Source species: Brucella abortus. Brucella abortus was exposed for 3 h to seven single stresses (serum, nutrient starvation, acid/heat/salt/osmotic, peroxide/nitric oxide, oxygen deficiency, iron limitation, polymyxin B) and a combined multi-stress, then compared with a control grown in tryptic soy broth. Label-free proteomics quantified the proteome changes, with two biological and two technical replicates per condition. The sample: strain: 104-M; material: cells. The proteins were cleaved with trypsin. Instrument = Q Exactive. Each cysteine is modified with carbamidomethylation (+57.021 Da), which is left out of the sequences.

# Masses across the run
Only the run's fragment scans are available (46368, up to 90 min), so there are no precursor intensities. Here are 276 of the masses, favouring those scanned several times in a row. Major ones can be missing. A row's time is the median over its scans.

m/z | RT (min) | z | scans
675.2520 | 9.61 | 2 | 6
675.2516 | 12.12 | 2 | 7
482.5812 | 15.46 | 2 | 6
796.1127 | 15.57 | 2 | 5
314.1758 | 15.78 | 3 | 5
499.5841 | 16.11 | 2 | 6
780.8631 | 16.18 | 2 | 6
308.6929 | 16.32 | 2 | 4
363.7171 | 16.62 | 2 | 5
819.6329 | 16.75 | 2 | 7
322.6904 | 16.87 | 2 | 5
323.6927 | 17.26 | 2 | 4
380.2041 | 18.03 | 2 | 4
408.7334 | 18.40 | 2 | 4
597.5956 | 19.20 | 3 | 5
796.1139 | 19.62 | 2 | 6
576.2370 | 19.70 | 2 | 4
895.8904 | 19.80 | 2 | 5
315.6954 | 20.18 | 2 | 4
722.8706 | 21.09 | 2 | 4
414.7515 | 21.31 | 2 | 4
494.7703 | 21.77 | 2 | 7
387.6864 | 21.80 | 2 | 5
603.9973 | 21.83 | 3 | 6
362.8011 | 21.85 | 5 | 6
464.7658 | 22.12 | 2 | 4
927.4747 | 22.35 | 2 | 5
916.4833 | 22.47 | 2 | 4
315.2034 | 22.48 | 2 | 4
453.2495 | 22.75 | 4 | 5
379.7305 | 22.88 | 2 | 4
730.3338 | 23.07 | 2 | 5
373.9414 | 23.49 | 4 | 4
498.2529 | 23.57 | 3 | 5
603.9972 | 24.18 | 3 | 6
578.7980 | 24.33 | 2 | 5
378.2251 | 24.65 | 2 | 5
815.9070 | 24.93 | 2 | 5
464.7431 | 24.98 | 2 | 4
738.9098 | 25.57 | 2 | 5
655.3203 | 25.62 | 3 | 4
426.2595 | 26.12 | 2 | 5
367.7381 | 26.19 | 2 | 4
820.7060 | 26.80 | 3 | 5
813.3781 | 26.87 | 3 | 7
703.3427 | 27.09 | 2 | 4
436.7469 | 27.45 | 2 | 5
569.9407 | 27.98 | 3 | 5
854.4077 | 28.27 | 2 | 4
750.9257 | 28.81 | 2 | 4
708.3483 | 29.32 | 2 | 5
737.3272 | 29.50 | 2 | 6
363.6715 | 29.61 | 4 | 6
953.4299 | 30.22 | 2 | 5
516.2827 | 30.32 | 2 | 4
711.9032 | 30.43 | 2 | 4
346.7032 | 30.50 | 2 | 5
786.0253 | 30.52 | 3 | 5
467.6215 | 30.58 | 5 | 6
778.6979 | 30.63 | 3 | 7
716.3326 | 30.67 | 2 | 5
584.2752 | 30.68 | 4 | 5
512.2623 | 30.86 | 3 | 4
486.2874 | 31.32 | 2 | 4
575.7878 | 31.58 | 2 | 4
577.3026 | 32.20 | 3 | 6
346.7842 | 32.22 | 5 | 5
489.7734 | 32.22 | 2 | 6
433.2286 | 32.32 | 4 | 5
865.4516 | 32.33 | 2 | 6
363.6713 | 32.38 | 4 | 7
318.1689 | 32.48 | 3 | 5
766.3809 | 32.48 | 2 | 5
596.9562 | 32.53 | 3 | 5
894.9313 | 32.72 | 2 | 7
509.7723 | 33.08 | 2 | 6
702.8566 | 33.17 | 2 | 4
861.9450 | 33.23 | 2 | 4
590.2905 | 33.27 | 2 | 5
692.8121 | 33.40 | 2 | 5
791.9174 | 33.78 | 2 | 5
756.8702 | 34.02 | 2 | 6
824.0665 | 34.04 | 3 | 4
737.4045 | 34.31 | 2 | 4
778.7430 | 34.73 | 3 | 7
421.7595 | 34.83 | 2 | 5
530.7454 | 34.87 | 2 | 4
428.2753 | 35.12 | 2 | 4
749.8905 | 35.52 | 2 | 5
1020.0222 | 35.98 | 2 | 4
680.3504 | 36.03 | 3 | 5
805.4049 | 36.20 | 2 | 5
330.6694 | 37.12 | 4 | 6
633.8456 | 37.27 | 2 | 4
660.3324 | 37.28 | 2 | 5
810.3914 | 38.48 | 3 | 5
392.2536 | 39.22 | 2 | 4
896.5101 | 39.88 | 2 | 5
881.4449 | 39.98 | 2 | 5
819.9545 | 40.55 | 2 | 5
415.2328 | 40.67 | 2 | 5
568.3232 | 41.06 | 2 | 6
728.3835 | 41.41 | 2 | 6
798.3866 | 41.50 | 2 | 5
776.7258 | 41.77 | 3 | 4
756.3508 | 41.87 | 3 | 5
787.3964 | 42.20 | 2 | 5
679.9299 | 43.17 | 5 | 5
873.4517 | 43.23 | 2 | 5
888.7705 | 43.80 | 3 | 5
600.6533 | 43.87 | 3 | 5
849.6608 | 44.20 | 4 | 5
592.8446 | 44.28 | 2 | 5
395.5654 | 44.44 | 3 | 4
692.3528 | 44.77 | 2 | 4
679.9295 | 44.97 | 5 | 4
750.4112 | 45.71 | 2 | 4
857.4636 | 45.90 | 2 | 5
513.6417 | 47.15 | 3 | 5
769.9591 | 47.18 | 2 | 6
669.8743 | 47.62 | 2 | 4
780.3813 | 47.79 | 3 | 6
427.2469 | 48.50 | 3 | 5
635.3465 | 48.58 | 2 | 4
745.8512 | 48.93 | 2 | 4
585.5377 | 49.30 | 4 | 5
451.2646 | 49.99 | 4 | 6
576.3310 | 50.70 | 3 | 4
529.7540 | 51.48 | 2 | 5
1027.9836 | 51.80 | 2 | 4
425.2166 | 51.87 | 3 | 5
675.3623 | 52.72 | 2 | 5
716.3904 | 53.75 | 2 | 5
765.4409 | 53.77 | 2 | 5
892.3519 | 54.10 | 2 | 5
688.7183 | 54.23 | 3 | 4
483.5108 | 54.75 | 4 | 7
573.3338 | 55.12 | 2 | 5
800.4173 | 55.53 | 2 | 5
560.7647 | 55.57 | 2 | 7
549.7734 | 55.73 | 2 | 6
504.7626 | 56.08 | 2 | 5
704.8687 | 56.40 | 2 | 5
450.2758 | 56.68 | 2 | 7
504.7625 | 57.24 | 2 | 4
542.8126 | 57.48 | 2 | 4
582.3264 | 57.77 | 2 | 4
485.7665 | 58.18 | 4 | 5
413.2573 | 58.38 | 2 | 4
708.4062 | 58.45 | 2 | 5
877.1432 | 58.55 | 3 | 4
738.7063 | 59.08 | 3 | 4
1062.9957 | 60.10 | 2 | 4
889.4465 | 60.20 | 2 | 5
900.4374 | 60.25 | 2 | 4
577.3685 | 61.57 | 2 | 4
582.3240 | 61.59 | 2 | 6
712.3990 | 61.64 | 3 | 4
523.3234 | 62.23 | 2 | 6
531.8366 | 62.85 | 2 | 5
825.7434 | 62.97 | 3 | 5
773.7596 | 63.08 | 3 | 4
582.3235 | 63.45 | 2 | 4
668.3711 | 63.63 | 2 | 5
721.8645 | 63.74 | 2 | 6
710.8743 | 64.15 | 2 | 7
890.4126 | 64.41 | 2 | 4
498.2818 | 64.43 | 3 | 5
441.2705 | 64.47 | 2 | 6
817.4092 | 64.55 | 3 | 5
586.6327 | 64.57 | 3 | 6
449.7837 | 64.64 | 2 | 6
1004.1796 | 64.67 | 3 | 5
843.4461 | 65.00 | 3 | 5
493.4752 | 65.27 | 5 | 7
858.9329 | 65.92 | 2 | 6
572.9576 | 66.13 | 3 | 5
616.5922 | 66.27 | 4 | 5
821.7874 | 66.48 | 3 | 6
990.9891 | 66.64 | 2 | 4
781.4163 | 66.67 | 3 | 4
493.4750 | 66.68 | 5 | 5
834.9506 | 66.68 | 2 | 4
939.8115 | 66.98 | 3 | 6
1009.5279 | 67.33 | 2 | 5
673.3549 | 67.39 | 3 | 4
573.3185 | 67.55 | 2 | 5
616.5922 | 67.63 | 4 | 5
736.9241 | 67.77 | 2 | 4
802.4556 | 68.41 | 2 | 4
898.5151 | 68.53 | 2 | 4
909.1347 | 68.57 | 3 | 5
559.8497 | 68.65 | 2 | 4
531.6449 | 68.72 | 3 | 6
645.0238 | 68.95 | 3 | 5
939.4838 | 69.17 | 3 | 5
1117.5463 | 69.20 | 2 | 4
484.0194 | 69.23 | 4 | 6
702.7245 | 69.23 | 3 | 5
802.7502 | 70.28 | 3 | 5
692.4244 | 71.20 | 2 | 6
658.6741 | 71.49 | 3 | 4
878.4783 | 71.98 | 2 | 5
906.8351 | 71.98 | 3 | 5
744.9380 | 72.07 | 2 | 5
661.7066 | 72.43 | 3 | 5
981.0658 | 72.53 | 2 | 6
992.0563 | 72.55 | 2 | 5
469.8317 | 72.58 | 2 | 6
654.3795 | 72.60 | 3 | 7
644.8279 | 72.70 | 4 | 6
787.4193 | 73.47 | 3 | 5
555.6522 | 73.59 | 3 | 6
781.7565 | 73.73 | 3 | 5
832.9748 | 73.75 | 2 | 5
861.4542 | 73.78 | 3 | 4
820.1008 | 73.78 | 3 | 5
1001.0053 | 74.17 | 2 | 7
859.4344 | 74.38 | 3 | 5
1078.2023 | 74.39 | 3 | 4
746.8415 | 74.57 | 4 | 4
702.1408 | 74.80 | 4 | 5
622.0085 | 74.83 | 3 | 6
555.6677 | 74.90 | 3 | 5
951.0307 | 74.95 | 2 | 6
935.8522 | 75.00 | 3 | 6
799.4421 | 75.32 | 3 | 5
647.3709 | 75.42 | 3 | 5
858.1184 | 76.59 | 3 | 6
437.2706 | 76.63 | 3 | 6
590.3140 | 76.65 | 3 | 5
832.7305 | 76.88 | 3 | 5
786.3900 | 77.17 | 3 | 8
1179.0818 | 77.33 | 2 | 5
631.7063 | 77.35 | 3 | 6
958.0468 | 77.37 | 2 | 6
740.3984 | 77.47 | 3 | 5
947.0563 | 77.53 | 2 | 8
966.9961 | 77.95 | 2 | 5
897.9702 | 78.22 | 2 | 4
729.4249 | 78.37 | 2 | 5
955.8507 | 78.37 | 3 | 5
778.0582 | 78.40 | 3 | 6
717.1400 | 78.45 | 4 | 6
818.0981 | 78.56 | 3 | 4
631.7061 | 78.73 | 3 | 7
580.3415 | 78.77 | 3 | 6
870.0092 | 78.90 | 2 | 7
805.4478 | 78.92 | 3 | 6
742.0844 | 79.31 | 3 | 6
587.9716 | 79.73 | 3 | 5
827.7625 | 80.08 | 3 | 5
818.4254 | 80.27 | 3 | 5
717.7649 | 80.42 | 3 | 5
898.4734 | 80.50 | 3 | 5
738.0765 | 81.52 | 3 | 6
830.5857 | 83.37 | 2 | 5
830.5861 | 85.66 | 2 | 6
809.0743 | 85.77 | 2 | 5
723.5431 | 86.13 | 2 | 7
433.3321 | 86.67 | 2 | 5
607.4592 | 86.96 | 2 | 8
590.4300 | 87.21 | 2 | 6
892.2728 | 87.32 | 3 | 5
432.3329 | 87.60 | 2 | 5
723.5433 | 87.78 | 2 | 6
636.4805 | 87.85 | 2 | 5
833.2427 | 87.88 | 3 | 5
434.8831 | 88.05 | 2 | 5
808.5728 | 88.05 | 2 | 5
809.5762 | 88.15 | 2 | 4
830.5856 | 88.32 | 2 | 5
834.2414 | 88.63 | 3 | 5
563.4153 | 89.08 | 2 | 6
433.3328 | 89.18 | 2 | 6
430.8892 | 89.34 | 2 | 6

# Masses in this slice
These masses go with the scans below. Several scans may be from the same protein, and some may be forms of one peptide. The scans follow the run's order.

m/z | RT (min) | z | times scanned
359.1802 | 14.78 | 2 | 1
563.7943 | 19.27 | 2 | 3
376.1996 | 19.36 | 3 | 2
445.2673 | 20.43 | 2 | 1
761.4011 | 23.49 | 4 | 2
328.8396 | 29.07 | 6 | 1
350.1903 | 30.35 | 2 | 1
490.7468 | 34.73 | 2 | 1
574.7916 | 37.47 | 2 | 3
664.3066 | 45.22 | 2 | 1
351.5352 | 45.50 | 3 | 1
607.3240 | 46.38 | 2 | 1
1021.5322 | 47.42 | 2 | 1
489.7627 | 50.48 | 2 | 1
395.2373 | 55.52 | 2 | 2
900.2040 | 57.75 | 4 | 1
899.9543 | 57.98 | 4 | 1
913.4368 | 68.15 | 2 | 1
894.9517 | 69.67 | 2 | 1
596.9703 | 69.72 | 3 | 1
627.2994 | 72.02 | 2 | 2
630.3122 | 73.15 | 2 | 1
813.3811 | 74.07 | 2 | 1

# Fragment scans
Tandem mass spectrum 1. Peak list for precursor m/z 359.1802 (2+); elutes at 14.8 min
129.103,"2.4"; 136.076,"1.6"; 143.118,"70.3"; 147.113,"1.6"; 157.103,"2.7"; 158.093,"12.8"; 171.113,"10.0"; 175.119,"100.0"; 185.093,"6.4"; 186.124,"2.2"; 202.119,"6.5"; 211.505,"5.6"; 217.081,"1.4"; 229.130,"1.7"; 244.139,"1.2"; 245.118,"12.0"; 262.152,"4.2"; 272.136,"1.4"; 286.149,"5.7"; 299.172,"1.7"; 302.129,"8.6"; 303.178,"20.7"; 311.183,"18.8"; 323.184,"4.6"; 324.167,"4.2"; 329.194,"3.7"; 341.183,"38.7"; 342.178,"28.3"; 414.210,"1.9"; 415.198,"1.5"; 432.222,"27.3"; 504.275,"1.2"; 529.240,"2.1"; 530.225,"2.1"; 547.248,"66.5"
Best candidate: GIDEGAR
Match confidence: 98%
Runners-up: none close
Protein: aldehyde dehydrogenase (NAD(+)) (BruAb2_0555, Q578G2)
Fragment ions: 175.119: y1, 143.118: a2, 547.248: y5, 432.222: y4, 303.178: y3, 158.093: y1-NH3, 171.113: b2, 286.149: y3-NH3, 529.240: y5-H2O, 530.225: y5-NH3, 414.210: y4-H2O, 229.130: y2-NH3, 415.198: y4-NH3

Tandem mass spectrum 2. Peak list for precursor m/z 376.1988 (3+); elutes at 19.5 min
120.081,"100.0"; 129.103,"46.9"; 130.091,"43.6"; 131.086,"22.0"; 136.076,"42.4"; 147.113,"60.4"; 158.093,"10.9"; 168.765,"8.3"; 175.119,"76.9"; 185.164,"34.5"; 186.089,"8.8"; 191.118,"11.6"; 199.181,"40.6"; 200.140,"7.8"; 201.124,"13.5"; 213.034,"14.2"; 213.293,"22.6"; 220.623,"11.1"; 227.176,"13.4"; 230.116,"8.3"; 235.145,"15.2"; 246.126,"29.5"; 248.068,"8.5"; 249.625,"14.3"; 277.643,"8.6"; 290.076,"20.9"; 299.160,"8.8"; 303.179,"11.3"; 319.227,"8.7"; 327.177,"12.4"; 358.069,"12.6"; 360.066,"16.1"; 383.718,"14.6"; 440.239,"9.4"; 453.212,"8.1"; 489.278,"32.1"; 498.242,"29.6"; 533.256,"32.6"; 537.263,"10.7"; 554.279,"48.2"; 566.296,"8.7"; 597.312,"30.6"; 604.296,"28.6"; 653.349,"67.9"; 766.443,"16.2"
Best candidate: SCLLVNHQR
Match confidence: 99%
Runners-up: none close
Protein: Transcriptional regulator, DeoR family (BruAb2_0364, F8WJT8)
Fragment ions: 175.119: y1, 653.349: y5, 554.279: y4, 766.443: y6, 383.718: y6++, 327.177: y5++, 303.179: y2, 220.623: y3++, 158.093: y1-NH3, 537.263: y4-NH3, 440.239: y3, 277.643: y4++, 248.068: b2

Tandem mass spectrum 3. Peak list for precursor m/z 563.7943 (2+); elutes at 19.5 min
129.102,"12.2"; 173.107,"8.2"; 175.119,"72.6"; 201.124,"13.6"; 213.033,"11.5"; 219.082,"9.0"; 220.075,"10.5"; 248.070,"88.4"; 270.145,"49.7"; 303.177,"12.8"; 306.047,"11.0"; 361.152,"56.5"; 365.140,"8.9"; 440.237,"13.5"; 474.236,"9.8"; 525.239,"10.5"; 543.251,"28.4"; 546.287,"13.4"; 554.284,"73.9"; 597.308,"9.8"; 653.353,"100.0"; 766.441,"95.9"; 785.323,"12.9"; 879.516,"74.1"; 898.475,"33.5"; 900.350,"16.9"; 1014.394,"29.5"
The same neutral mass as scan 2, in a different charge state and at about the same time. Recurring here: that scan's b2, y1, y2, y3, y4, y5 and y6.
Best candidate: SCLLVNHQR
Match confidence: 99%
Runners-up: none close
Protein: Transcriptional regulator, DeoR family (BruAb2_0364, F8WJT8)
Fragment ions: 653.353: y5, 766.441: y6, 248.070: b2, 879.516: y7, 554.284: y4, 175.119: y1, 361.152: b3, 440.237: y3, 303.177: y2, 220.075: a2, 474.236: b4

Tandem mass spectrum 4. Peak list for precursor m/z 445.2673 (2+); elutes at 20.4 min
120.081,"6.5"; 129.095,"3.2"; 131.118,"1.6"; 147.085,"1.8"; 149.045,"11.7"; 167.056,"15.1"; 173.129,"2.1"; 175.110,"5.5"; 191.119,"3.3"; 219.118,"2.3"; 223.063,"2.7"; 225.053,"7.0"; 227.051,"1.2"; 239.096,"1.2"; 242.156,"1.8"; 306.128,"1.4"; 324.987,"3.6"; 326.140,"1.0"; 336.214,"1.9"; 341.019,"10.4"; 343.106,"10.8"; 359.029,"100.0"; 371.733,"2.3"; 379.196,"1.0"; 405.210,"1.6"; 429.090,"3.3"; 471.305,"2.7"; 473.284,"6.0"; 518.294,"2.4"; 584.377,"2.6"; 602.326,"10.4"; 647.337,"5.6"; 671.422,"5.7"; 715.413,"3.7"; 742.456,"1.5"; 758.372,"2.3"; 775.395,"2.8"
Best candidate: FASLKPAR
Match confidence: 90%
Runners-up: none close
Protein: SH3b domain-containing protein (BruAb1_2149, Q57A90)
Fragment ions: 120.081: imm. F, 671.422: y6, 715.413: b7, 191.119: a2, 471.305: y4, 371.733: y7++, 336.214: y6++, 742.456: y7

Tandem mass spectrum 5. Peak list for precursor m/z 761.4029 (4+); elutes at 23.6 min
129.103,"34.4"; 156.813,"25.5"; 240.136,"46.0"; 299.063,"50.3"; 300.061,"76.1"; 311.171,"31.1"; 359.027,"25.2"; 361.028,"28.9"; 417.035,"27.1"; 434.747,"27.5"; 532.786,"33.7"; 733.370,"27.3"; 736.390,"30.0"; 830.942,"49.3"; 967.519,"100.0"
Best candidate: none found

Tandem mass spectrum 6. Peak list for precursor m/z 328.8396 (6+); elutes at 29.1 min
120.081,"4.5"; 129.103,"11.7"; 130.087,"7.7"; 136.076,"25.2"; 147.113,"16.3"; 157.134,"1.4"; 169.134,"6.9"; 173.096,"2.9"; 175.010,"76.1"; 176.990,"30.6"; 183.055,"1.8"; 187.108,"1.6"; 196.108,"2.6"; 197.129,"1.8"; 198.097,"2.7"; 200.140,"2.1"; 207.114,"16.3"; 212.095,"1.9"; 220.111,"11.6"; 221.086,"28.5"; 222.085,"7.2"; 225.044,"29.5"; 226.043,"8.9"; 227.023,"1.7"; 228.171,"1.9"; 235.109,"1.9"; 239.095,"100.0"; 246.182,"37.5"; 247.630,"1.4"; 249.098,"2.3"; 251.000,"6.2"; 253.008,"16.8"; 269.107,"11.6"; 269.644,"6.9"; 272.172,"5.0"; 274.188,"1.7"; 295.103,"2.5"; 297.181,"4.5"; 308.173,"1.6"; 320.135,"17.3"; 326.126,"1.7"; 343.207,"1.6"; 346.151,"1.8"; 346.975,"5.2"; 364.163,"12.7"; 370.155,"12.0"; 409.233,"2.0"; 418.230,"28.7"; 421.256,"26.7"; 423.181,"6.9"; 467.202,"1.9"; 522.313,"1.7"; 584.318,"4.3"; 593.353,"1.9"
Best candidate: not identified

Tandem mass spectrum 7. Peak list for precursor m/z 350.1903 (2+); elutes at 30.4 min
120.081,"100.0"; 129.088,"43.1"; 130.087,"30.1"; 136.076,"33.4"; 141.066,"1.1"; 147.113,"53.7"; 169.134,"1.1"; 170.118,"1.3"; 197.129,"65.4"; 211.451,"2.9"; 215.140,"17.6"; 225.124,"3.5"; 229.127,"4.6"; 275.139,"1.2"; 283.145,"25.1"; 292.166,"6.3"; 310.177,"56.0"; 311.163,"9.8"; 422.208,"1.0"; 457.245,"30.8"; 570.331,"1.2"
Best candidate: not identified

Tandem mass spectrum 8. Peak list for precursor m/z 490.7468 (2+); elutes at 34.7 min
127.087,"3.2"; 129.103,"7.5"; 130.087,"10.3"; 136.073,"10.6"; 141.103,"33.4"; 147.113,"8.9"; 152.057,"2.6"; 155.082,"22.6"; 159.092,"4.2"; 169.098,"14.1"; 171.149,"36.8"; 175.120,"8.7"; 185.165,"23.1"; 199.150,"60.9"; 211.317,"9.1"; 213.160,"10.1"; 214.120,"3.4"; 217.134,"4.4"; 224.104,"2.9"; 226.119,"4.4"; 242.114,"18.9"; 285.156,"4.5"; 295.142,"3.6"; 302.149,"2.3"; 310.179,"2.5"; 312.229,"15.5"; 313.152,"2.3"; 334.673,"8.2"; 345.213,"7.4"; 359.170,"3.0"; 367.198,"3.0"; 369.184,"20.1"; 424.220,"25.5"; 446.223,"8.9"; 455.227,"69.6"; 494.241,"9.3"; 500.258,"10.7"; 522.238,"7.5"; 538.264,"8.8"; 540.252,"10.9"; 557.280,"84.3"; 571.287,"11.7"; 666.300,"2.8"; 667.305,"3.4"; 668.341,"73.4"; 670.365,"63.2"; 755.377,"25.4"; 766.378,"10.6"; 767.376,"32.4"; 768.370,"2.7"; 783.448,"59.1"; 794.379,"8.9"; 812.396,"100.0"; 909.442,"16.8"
Best candidate: APGSPFGGYK
Match confidence: 99%
Runners-up: none close
Protein: aldehyde dehydrogenase (NAD(+)) (BruAb2_0555, Q578G2)
Fragment ions: 812.396: y8, 557.280: b6, 668.341: y6, 455.227: y9++, 141.103: a2, 424.220: y4, 755.377: y7, 155.082: internal PG, 369.184: y7-H2O++, 242.114: internal PGS, 909.442: y9, 169.098: b2, 571.287: y5, 136.073: imm. Y, 130.087: y1-NH3, 147.113: y1, 446.223: y9-H2O++, 794.379: y8-H2O, 334.673: y6++, 129.103: y1-H2O, 522.238: internal PFGGY, 285.156: a4, 226.119: b3, 295.142: b4-H2O, 127.087: internal PG-CO, 367.198: y3, 359.170: internal PFGG, 224.104: internal PGS-H2O, 310.179: y2, 313.152: b4, 302.149: internal PFG
Likely co-fragmented peptide: VVILGGGPNR (2+), giving 175.120: y1, 312.229: b3, 500.258: y5, 670.365: y7, 783.448: y8

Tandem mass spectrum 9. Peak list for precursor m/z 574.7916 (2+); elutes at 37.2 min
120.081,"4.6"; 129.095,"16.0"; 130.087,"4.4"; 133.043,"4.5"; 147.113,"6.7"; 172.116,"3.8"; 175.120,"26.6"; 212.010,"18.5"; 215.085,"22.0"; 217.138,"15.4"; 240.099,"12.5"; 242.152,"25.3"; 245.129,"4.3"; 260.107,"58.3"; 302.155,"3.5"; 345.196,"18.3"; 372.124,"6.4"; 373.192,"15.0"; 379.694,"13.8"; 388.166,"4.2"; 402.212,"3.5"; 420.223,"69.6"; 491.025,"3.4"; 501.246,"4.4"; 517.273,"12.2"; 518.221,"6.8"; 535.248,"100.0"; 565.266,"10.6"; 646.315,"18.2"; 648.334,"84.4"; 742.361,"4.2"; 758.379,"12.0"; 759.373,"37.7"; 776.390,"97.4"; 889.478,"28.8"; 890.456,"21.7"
Best candidate: AGMIQIN[Deamidated]GTSR
Match confidence: 99%
Runners-up: none close
Protein: aldehyde dehydrogenase (NAD(+)) (BruAb2_0555, Q578G2)
Fragment ions: 535.248: y5, 776.390: y7, 648.334: y6, 420.223: y4, 260.107: b3, 759.373: y7-NH3, 889.478: y8, 175.120: y1, 242.152: internal IQ, 345.196: a4, 373.192: b4, 379.694: y7-H2O++, 758.379: y7-H2O, 518.221: y5-NH3, 501.246: b5, 245.129: y2-NH3, 402.212: y4-H2O, 302.155: internal GMI

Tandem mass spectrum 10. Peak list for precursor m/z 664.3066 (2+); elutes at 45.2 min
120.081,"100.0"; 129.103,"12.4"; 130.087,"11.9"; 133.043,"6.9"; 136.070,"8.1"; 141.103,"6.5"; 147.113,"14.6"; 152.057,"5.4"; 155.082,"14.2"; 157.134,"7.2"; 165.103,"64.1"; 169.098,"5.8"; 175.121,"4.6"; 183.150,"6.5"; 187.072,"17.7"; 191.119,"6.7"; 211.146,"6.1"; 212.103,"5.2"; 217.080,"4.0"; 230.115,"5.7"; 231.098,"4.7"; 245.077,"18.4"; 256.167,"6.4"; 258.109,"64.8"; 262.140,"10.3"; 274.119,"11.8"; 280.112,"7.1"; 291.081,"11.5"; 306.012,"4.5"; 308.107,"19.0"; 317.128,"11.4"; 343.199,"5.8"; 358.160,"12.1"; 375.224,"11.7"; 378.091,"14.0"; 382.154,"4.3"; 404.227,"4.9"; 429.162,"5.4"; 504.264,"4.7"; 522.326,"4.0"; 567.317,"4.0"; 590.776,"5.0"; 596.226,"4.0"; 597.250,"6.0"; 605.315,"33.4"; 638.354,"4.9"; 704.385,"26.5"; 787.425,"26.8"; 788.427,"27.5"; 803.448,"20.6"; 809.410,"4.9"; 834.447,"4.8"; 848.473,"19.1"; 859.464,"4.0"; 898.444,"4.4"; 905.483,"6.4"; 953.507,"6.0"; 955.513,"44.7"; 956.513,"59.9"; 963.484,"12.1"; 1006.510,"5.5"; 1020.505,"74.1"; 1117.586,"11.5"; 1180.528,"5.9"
Best candidate: FCGCVVTELDK
Match confidence: 99%
Runners-up: none close
Protein: Hypothetical membrane protein (BruAb1_1184, Q57CW2)
Fragment ions: 120.081: imm. F, 1020.505: y9, 605.315: y5, 704.385: y6, 803.448: y7, 308.107: b2, 147.113: y1, 378.091: internal CGC, 129.103: y1-H2O, 963.484: y8, 358.160: internal ELD, 130.087: y1-NH3, 375.224: y3, 317.128: internal GCV, 262.140: y2, 280.112: a2, 133.043: imm. C(cam), 1180.528: y10, 590.776: y10++, 504.264: y4

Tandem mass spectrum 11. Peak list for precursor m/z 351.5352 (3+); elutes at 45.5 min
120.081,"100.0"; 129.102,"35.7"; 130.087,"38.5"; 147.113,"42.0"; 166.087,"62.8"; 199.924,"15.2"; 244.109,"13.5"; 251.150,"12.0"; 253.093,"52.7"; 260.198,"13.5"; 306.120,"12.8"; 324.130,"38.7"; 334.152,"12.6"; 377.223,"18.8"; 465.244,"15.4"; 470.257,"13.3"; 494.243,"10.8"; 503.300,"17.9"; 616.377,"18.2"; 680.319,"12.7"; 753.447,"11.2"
Best candidate: IGEHLGWLK
Match confidence: 99%
Runners-up: none close
Protein: Hypothetical membrane protein (BruAb1_1184, Q57CW2)
Fragment ions: 147.113: y1, 324.130: internal GEH, 130.087: y1-NH3, 129.102: y1-H2O, 377.223: y6++, 616.377: y5, 503.300: y4, 260.198: y2, 470.257: y8++, 306.120: internal GEH-H2O, 753.447: y6

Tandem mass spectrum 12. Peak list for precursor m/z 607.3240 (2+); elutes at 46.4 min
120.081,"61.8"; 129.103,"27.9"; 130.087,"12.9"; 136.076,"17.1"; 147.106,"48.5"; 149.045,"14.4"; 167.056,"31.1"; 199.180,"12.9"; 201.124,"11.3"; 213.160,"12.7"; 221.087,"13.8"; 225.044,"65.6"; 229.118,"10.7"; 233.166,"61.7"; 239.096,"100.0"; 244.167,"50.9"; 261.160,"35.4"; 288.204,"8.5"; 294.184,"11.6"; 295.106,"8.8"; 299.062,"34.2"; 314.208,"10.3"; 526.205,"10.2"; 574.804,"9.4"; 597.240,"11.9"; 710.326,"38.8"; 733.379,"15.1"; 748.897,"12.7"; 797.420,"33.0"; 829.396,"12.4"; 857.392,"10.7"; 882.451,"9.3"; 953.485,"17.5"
Best candidate: FLASDHWIPK
Match confidence: 85%
Runners-up: none close
Protein: Glycosyl transferase, family 25 (BruAb1_1592, Q57BR7)
Fragment ions: 120.081: imm. F, 233.166: a2, 244.167: y2, 261.160: b2, 129.103: y1-H2O, 953.485: y8, 130.087: y1-NH3, 829.396: a7, 857.392: b7, 526.205: internal SDHW, 882.451: y7

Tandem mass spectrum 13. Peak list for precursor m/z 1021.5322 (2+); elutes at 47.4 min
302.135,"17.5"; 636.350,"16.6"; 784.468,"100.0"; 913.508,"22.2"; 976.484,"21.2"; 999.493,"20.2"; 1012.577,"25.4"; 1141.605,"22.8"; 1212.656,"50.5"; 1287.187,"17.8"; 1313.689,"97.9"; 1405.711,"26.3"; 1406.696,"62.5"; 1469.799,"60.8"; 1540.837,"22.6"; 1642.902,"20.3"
Best candidate: EAAETAGVTAEVEPGVVGTVR
Match confidence: 90%
Runners-up: none close
Protein: SH3b domain-containing protein (BruAb1_2149, Q57A90)
Fragment ions: 784.468: y8, 1313.689: y13, 1469.799: y15, 1212.656: y12, 1012.577: y10, 1141.605: y11, 1540.837: y16, 913.508: y9, 302.135: internal AET

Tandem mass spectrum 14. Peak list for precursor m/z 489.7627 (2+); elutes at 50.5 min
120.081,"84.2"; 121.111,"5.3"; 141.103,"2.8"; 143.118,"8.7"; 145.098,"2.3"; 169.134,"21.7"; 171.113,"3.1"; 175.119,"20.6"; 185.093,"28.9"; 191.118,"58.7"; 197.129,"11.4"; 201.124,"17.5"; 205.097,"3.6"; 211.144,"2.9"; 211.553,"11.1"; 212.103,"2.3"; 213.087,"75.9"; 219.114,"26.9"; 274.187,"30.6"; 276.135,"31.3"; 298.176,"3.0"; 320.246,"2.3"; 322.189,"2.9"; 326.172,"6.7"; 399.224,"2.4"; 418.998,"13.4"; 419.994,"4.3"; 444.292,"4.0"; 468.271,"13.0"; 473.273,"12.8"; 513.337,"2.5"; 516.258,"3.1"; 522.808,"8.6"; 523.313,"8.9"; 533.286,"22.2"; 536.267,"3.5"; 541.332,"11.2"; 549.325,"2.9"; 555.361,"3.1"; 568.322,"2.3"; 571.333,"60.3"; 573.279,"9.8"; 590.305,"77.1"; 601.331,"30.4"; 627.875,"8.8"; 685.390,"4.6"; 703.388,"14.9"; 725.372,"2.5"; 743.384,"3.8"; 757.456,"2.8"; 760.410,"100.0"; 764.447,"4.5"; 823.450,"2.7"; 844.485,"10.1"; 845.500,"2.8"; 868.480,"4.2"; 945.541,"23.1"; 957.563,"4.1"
Best candidate: no peptide assigned

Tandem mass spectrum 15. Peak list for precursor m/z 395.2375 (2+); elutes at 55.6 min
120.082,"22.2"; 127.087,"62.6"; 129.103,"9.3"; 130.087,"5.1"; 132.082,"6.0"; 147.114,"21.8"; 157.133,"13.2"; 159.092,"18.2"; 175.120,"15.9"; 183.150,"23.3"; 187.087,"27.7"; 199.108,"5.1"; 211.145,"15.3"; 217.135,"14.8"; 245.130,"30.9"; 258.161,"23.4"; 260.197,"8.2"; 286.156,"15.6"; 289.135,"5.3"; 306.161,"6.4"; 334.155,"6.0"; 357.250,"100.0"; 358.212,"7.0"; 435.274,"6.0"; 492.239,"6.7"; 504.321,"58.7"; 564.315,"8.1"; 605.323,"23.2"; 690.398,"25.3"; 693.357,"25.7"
Best candidate: no peptide assigned

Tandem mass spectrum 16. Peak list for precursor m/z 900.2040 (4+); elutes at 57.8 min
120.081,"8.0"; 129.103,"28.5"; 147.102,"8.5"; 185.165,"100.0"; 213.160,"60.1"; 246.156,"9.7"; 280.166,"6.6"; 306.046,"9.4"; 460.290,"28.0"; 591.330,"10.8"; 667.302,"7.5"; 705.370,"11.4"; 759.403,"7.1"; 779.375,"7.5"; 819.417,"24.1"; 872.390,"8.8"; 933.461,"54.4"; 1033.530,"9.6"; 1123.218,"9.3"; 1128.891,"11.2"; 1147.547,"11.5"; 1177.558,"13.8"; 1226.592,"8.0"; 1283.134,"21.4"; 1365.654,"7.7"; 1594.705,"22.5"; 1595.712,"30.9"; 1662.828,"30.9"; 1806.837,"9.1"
Best candidate: LVAGGTGRPEGFTEGDYVKPTVFADVNNNMTIAR selected as M+1
Match confidence: 90%
Runners-up: none close
Protein: aldehyde dehydrogenase (NAD(+)) (BruAb2_0555, Q578G2)
Fragment ions: 185.165: a2, 213.160: b2, 933.461: y8, 1662.828: y15, 460.290: y4, 819.417: y7, 1283.134: b25++, 1177.558: y21++, 1147.547: y10, 705.370: y6, 1128.891: y32+++, 591.330: y5, 246.156: y2, 1806.837: b18, 120.081: imm. F, 1365.654: y12

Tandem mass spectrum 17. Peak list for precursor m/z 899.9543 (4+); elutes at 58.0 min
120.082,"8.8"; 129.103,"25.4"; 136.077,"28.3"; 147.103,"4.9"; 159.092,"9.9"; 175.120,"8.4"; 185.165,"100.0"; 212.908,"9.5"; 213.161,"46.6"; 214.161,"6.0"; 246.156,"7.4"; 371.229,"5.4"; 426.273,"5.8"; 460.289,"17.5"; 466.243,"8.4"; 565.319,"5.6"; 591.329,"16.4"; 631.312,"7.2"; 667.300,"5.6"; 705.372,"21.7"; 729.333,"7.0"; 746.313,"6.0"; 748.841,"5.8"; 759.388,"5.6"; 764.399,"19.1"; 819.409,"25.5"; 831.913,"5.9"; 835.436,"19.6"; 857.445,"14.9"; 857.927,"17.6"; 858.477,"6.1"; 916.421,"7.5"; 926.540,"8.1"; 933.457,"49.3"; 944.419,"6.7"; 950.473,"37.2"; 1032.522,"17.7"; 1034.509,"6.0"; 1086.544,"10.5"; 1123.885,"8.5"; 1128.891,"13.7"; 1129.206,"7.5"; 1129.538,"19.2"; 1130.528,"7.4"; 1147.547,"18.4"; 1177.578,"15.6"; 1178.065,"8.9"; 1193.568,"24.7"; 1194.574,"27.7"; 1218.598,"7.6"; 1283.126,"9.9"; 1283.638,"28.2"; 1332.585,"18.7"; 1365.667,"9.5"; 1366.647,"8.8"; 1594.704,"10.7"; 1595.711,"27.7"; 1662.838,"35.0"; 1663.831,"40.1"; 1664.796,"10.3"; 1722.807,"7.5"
Best candidate: LVAGGTGRPEGFTEGDYVKPTVFADVNNNMTIAR
Match confidence: 90%
Runners-up: none close
Protein: aldehyde dehydrogenase (NAD(+)) (BruAb2_0555, Q578G2)
Fragment ions: 185.165: a2, 933.457: y8, 213.161: b2, 1663.831: y15 13C, 1662.838: y15, 136.077: imm. Y, 1283.638: b25++ 13C, 819.409: y7, 705.372: y6, 1129.538: y10-H2O, 1147.547: y10, 1032.522: y9, 460.289: y4, 591.329: y5, 1177.578: y21++, 1128.891: y32+++, 1283.126: b25++, 1365.667: y12, 120.082: imm. F, 175.120: y1, 1218.598: y11, 916.421: y8-NH3, 1130.528: y10-NH3, 246.156: y2, 631.312: internal PTVFAD, 831.913: y15++, 426.273: internal VKPT

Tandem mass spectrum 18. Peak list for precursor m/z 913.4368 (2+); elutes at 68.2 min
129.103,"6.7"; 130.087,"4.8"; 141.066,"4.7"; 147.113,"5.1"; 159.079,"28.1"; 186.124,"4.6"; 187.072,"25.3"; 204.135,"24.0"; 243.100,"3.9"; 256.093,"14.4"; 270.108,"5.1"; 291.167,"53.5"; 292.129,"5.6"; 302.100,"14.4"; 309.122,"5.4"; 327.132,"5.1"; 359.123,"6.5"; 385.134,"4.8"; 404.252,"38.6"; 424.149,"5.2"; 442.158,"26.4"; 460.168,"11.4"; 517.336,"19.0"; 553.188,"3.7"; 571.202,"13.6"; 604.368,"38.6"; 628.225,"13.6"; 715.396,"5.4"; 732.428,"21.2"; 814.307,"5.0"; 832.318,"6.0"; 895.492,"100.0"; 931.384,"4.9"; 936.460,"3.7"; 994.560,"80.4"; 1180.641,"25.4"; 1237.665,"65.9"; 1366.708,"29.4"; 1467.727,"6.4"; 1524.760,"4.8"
Best candidate: DADGTEGWVYQSLLSGK
Match confidence: 99%
Runners-up: none close
Protein: SH3b domain-containing protein (BruAb1_2149, Q57A90)
Fragment ions: 895.492: y8, 994.560: y9, 1237.665: y11, 291.167: y3, 604.368: y6, 404.252: y4, 1366.708: y12, 159.079: a2, 442.158: b5-H2O, 1180.641: y10, 187.072: b2, 204.135: y2, 732.428: y7, 517.336: y5, 302.100: b3, 571.202: b6-H2O, 628.225: b7-H2O, 460.168: b5, 129.103: y1-H2O, 359.123: b4, 832.318: b8, 292.129: internal YQ, 715.396: y7-NH3, 147.113: y1, 814.307: b8-H2O, 931.384: b9, 1524.760: y14, 130.087: y1-NH3, 186.124: y2-H2O

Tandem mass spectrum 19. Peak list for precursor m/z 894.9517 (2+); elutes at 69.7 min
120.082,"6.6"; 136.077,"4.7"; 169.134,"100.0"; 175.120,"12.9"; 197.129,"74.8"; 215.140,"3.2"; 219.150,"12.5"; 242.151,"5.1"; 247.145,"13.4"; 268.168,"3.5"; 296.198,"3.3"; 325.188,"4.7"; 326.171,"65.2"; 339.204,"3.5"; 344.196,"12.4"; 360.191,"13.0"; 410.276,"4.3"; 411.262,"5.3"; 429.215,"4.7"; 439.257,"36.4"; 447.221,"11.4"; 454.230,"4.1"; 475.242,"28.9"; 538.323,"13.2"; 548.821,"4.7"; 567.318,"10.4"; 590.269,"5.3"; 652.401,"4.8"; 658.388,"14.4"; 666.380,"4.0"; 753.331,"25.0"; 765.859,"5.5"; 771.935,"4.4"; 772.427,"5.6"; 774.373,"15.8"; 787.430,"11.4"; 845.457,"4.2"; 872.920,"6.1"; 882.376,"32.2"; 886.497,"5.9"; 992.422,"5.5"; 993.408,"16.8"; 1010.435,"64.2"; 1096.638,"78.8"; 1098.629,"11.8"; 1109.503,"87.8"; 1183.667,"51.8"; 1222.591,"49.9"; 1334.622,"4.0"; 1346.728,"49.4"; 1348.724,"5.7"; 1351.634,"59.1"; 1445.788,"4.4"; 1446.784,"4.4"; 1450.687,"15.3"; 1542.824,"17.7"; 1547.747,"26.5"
Best candidate: AGLPVEIVQEYDNWR
Match confidence: 99%
Runners-up: none close
Protein: SH3b domain-containing protein (BruAb1_2149, Q57A90)
Fragment ions: 169.134: internal PV-CO, 1109.503: y8, 197.129: internal PV, 326.171: internal PVE, 1010.435: y7, 1351.634: y10, 1222.591: y9, 439.257: internal LPVE, 882.376: y6, 475.242: y3, 1547.747: y12, 753.331: y5, 993.408: y7-NH3, 774.373: y12++, 1450.687: y11, 538.323: internal PVEIV, 175.120: y1, 567.318: b6, 765.859: y12-NH3++, 992.422: y7-H2O, 590.269: y4, 242.151: b3, 136.077: imm. Y, 1334.622: y10-NH3, 666.380: internal PVEIVQ, 268.168: internal GLP, 339.204: b4
Likely co-fragmented peptide: VFPVYSPIVEGVEVVR (2+), giving 247.145: b2, 344.196: b3, 658.388: y6, 787.430: y7, 886.497: y8, 1096.638: y10, 1183.667: y11, 1346.728: y12

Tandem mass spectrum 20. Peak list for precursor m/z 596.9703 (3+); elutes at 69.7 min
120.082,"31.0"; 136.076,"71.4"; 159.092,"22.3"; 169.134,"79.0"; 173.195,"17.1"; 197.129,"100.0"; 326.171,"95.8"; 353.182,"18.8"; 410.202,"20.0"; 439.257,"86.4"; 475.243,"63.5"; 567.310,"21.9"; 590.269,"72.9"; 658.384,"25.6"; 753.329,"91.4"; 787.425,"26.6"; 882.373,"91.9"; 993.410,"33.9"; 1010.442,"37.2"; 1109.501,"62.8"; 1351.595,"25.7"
The same neutral mass as scan 19, at another charge and at about the same time. The peaks in common include that scan's b6, y3, y4, y5, y6, y7 and y8.
Best candidate: AGLPVEIVQEYDNWR
Match confidence: 99%
Runners-up: none close
Protein: SH3b domain-containing protein (BruAb1_2149, Q57A90)
Fragment ions: 197.129: internal PV, 326.171: internal PVE, 882.373: y6, 753.329: y5, 439.257: internal LPVE, 169.134: internal PV-CO, 590.269: y4, 136.076: imm. Y, 475.243: y3, 1109.501: y8, 1010.442: y7, 993.410: y7-NH3, 159.092: imm. W, 567.310: b6

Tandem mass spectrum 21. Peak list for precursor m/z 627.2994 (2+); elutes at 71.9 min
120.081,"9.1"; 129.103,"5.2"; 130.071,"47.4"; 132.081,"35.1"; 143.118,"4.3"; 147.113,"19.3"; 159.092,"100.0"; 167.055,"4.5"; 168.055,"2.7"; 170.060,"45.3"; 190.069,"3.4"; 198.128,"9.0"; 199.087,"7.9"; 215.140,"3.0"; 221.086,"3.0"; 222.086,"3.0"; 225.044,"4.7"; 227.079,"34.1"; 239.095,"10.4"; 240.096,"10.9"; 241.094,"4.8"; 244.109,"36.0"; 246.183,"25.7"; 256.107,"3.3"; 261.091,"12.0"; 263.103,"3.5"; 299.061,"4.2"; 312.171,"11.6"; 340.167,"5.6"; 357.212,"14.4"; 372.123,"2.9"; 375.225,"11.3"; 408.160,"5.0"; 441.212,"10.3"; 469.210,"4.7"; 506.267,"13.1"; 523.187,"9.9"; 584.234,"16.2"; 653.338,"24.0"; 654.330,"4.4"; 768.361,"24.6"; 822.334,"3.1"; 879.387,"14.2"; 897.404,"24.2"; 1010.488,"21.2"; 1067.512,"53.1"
Best candidate: WGLEDFMEVK
Match confidence: 99%
Runners-up: none close
Protein: aldehyde dehydrogenase (NAD(+)) (BruAb2_0555, Q578G2)
Fragment ions: 159.092: imm. W, 1067.512: y9, 244.109: b2, 246.183: y2, 768.361: y6, 897.404: y7, 653.338: y5, 1010.488: y8, 147.113: y1, 357.212: y3-H2O, 506.267: y4, 261.091: internal ME, 375.225: y3, 523.187: internal EDFM, 120.081: imm. F, 129.103: y1-H2O, 408.160: internal FME, 263.103: internal DF

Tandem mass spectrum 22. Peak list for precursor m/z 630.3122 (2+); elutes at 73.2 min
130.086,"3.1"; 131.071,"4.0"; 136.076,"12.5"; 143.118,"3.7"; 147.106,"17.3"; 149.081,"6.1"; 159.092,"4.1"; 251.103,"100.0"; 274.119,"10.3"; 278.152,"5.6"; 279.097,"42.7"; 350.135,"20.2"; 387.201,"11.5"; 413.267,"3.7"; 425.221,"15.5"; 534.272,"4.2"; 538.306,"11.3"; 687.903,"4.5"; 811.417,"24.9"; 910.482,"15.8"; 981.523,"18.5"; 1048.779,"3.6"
Best candidate: DYAVSWLFMK
Match confidence: 99%
Runners-up: none close
Protein: SH3b domain-containing protein (BruAb1_2149, Q57A90)
Fragment ions: 251.103: a2, 279.097: b2, 811.417: y6, 350.135: b3, 981.523: y8, 910.482: y7, 425.221: y3, 136.076: imm. Y, 387.201: internal SWL, 538.306: y4, 274.119: internal SW, 278.152: y2, 534.272: internal SWLF, 159.092: imm. W, 130.086: y1-NH3

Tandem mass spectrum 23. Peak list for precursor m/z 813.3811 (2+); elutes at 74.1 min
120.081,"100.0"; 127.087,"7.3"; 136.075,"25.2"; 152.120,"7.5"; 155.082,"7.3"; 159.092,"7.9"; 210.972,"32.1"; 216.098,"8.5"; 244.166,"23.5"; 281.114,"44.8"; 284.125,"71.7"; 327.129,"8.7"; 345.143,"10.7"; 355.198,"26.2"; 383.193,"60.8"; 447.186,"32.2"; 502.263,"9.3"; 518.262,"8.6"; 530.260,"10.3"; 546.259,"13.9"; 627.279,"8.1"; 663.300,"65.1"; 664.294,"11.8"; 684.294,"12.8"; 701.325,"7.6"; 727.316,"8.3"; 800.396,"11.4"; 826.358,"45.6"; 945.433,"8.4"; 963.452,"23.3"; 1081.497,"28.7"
Best candidate: QSELWGVYPGEVFD
Match confidence: 90%
Runners-up: none close
Protein: SH3b domain-containing protein (BruAb1_2149, Q57A90)
Fragment ions: 120.081: imm. F, 284.125: internal PGE, 663.300: y6, 383.193: internal PGEV, 826.358: y7, 281.114: y2, 447.186: internal YPGE, 136.075: imm. Y, 963.452: b8, 684.294: b6-NH3, 800.396: b7, 345.143: b3, 530.260: internal PGEVF, 327.129: b3-H2O, 216.098: b2, 627.279: b5-NH3, 159.092: imm. W, 701.325: b6, 127.087: internal PG-CO, 155.082: internal PG

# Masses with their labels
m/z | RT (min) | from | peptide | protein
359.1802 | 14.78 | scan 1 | GIDEGAR | aldehyde dehydrogenase (NAD(+)) (Q578G2)
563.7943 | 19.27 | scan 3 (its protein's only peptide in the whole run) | SCLLVNHQR | Transcriptional regulator, DeoR family (F8WJT8) (rests on one peptide)
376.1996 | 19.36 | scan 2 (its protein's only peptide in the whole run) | SCLLVNHQR | Transcriptional regulator, DeoR family (F8WJT8) (rests on one peptide)
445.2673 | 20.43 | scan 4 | FASLKPAR | SH3b domain-containing protein (Q57A90)
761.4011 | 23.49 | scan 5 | unassigned | -
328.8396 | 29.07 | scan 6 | unassigned | -
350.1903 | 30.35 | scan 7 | unassigned | -
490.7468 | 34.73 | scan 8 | APGSPFGGYK | aldehyde dehydrogenase (NAD(+)) (Q578G2)
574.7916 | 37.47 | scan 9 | AGMIQIN[Deamidated]GTSR | aldehyde dehydrogenase (NAD(+)) (Q578G2)
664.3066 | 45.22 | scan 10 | FCGCVVTELDK | Hypothetical membrane protein (Q57CW2)
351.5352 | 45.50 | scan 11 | IGEHLGWLK | Hypothetical membrane protein (Q57CW2)
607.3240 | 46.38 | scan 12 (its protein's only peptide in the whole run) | FLASDHWIPK | Glycosyl transferase, family 25 (Q57BR7) (rests on one peptide)
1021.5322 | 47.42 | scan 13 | EAAETAGVTAEVEPGVVGTVR | SH3b domain-containing protein (Q57A90)
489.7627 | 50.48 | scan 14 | unassigned | -
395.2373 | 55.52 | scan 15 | unassigned | -
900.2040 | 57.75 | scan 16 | LVAGGTGRPEGFTEGDYVKPTVFADVNNNMTIAR selected as M+1 | aldehyde dehydrogenase (NAD(+)) (Q578G2)
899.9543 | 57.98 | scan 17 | LVAGGTGRPEGFTEGDYVKPTVFADVNNNMTIAR | aldehyde dehydrogenase (NAD(+)) (Q578G2)
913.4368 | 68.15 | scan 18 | DADGTEGWVYQSLLSGK | SH3b domain-containing protein (Q57A90)
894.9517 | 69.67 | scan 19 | AGLPVEIVQEYDNWR | SH3b domain-containing protein (Q57A90)
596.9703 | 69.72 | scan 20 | AGLPVEIVQEYDNWR | SH3b domain-containing protein (Q57A90)
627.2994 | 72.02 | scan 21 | WGLEDFMEVK | aldehyde dehydrogenase (NAD(+)) (Q578G2)
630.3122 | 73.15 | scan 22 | DYAVSWLFMK | SH3b domain-containing protein (Q57A90)
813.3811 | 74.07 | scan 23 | QSELWGVYPGEVFD | SH3b domain-containing protein (Q57A90)

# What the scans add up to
- Scans 1, 8, 9, 16, 17 and 21: 5 peptides of aldehyde dehydrogenase (NAD(+)) (BruAb2_0555, Q578G2). These scans cover residues 317-357, 408-428 and 439-448 of its 452 residues.
- Scans 4, 13, 18, 19, 20, 22 and 23: 6 peptides of SH3b domain-containing protein (BruAb1_2149, Q57A90). These scans cover residues 45-52, 62-86, 90-106, 128-148 and 168-181 of its 181 residues.
- Scans 10 and 11: 2 peptides of Hypothetical membrane protein (BruAb1_1184, Q57CW2). These scans cover residues 194-202 and 277-287 of its 323 residues.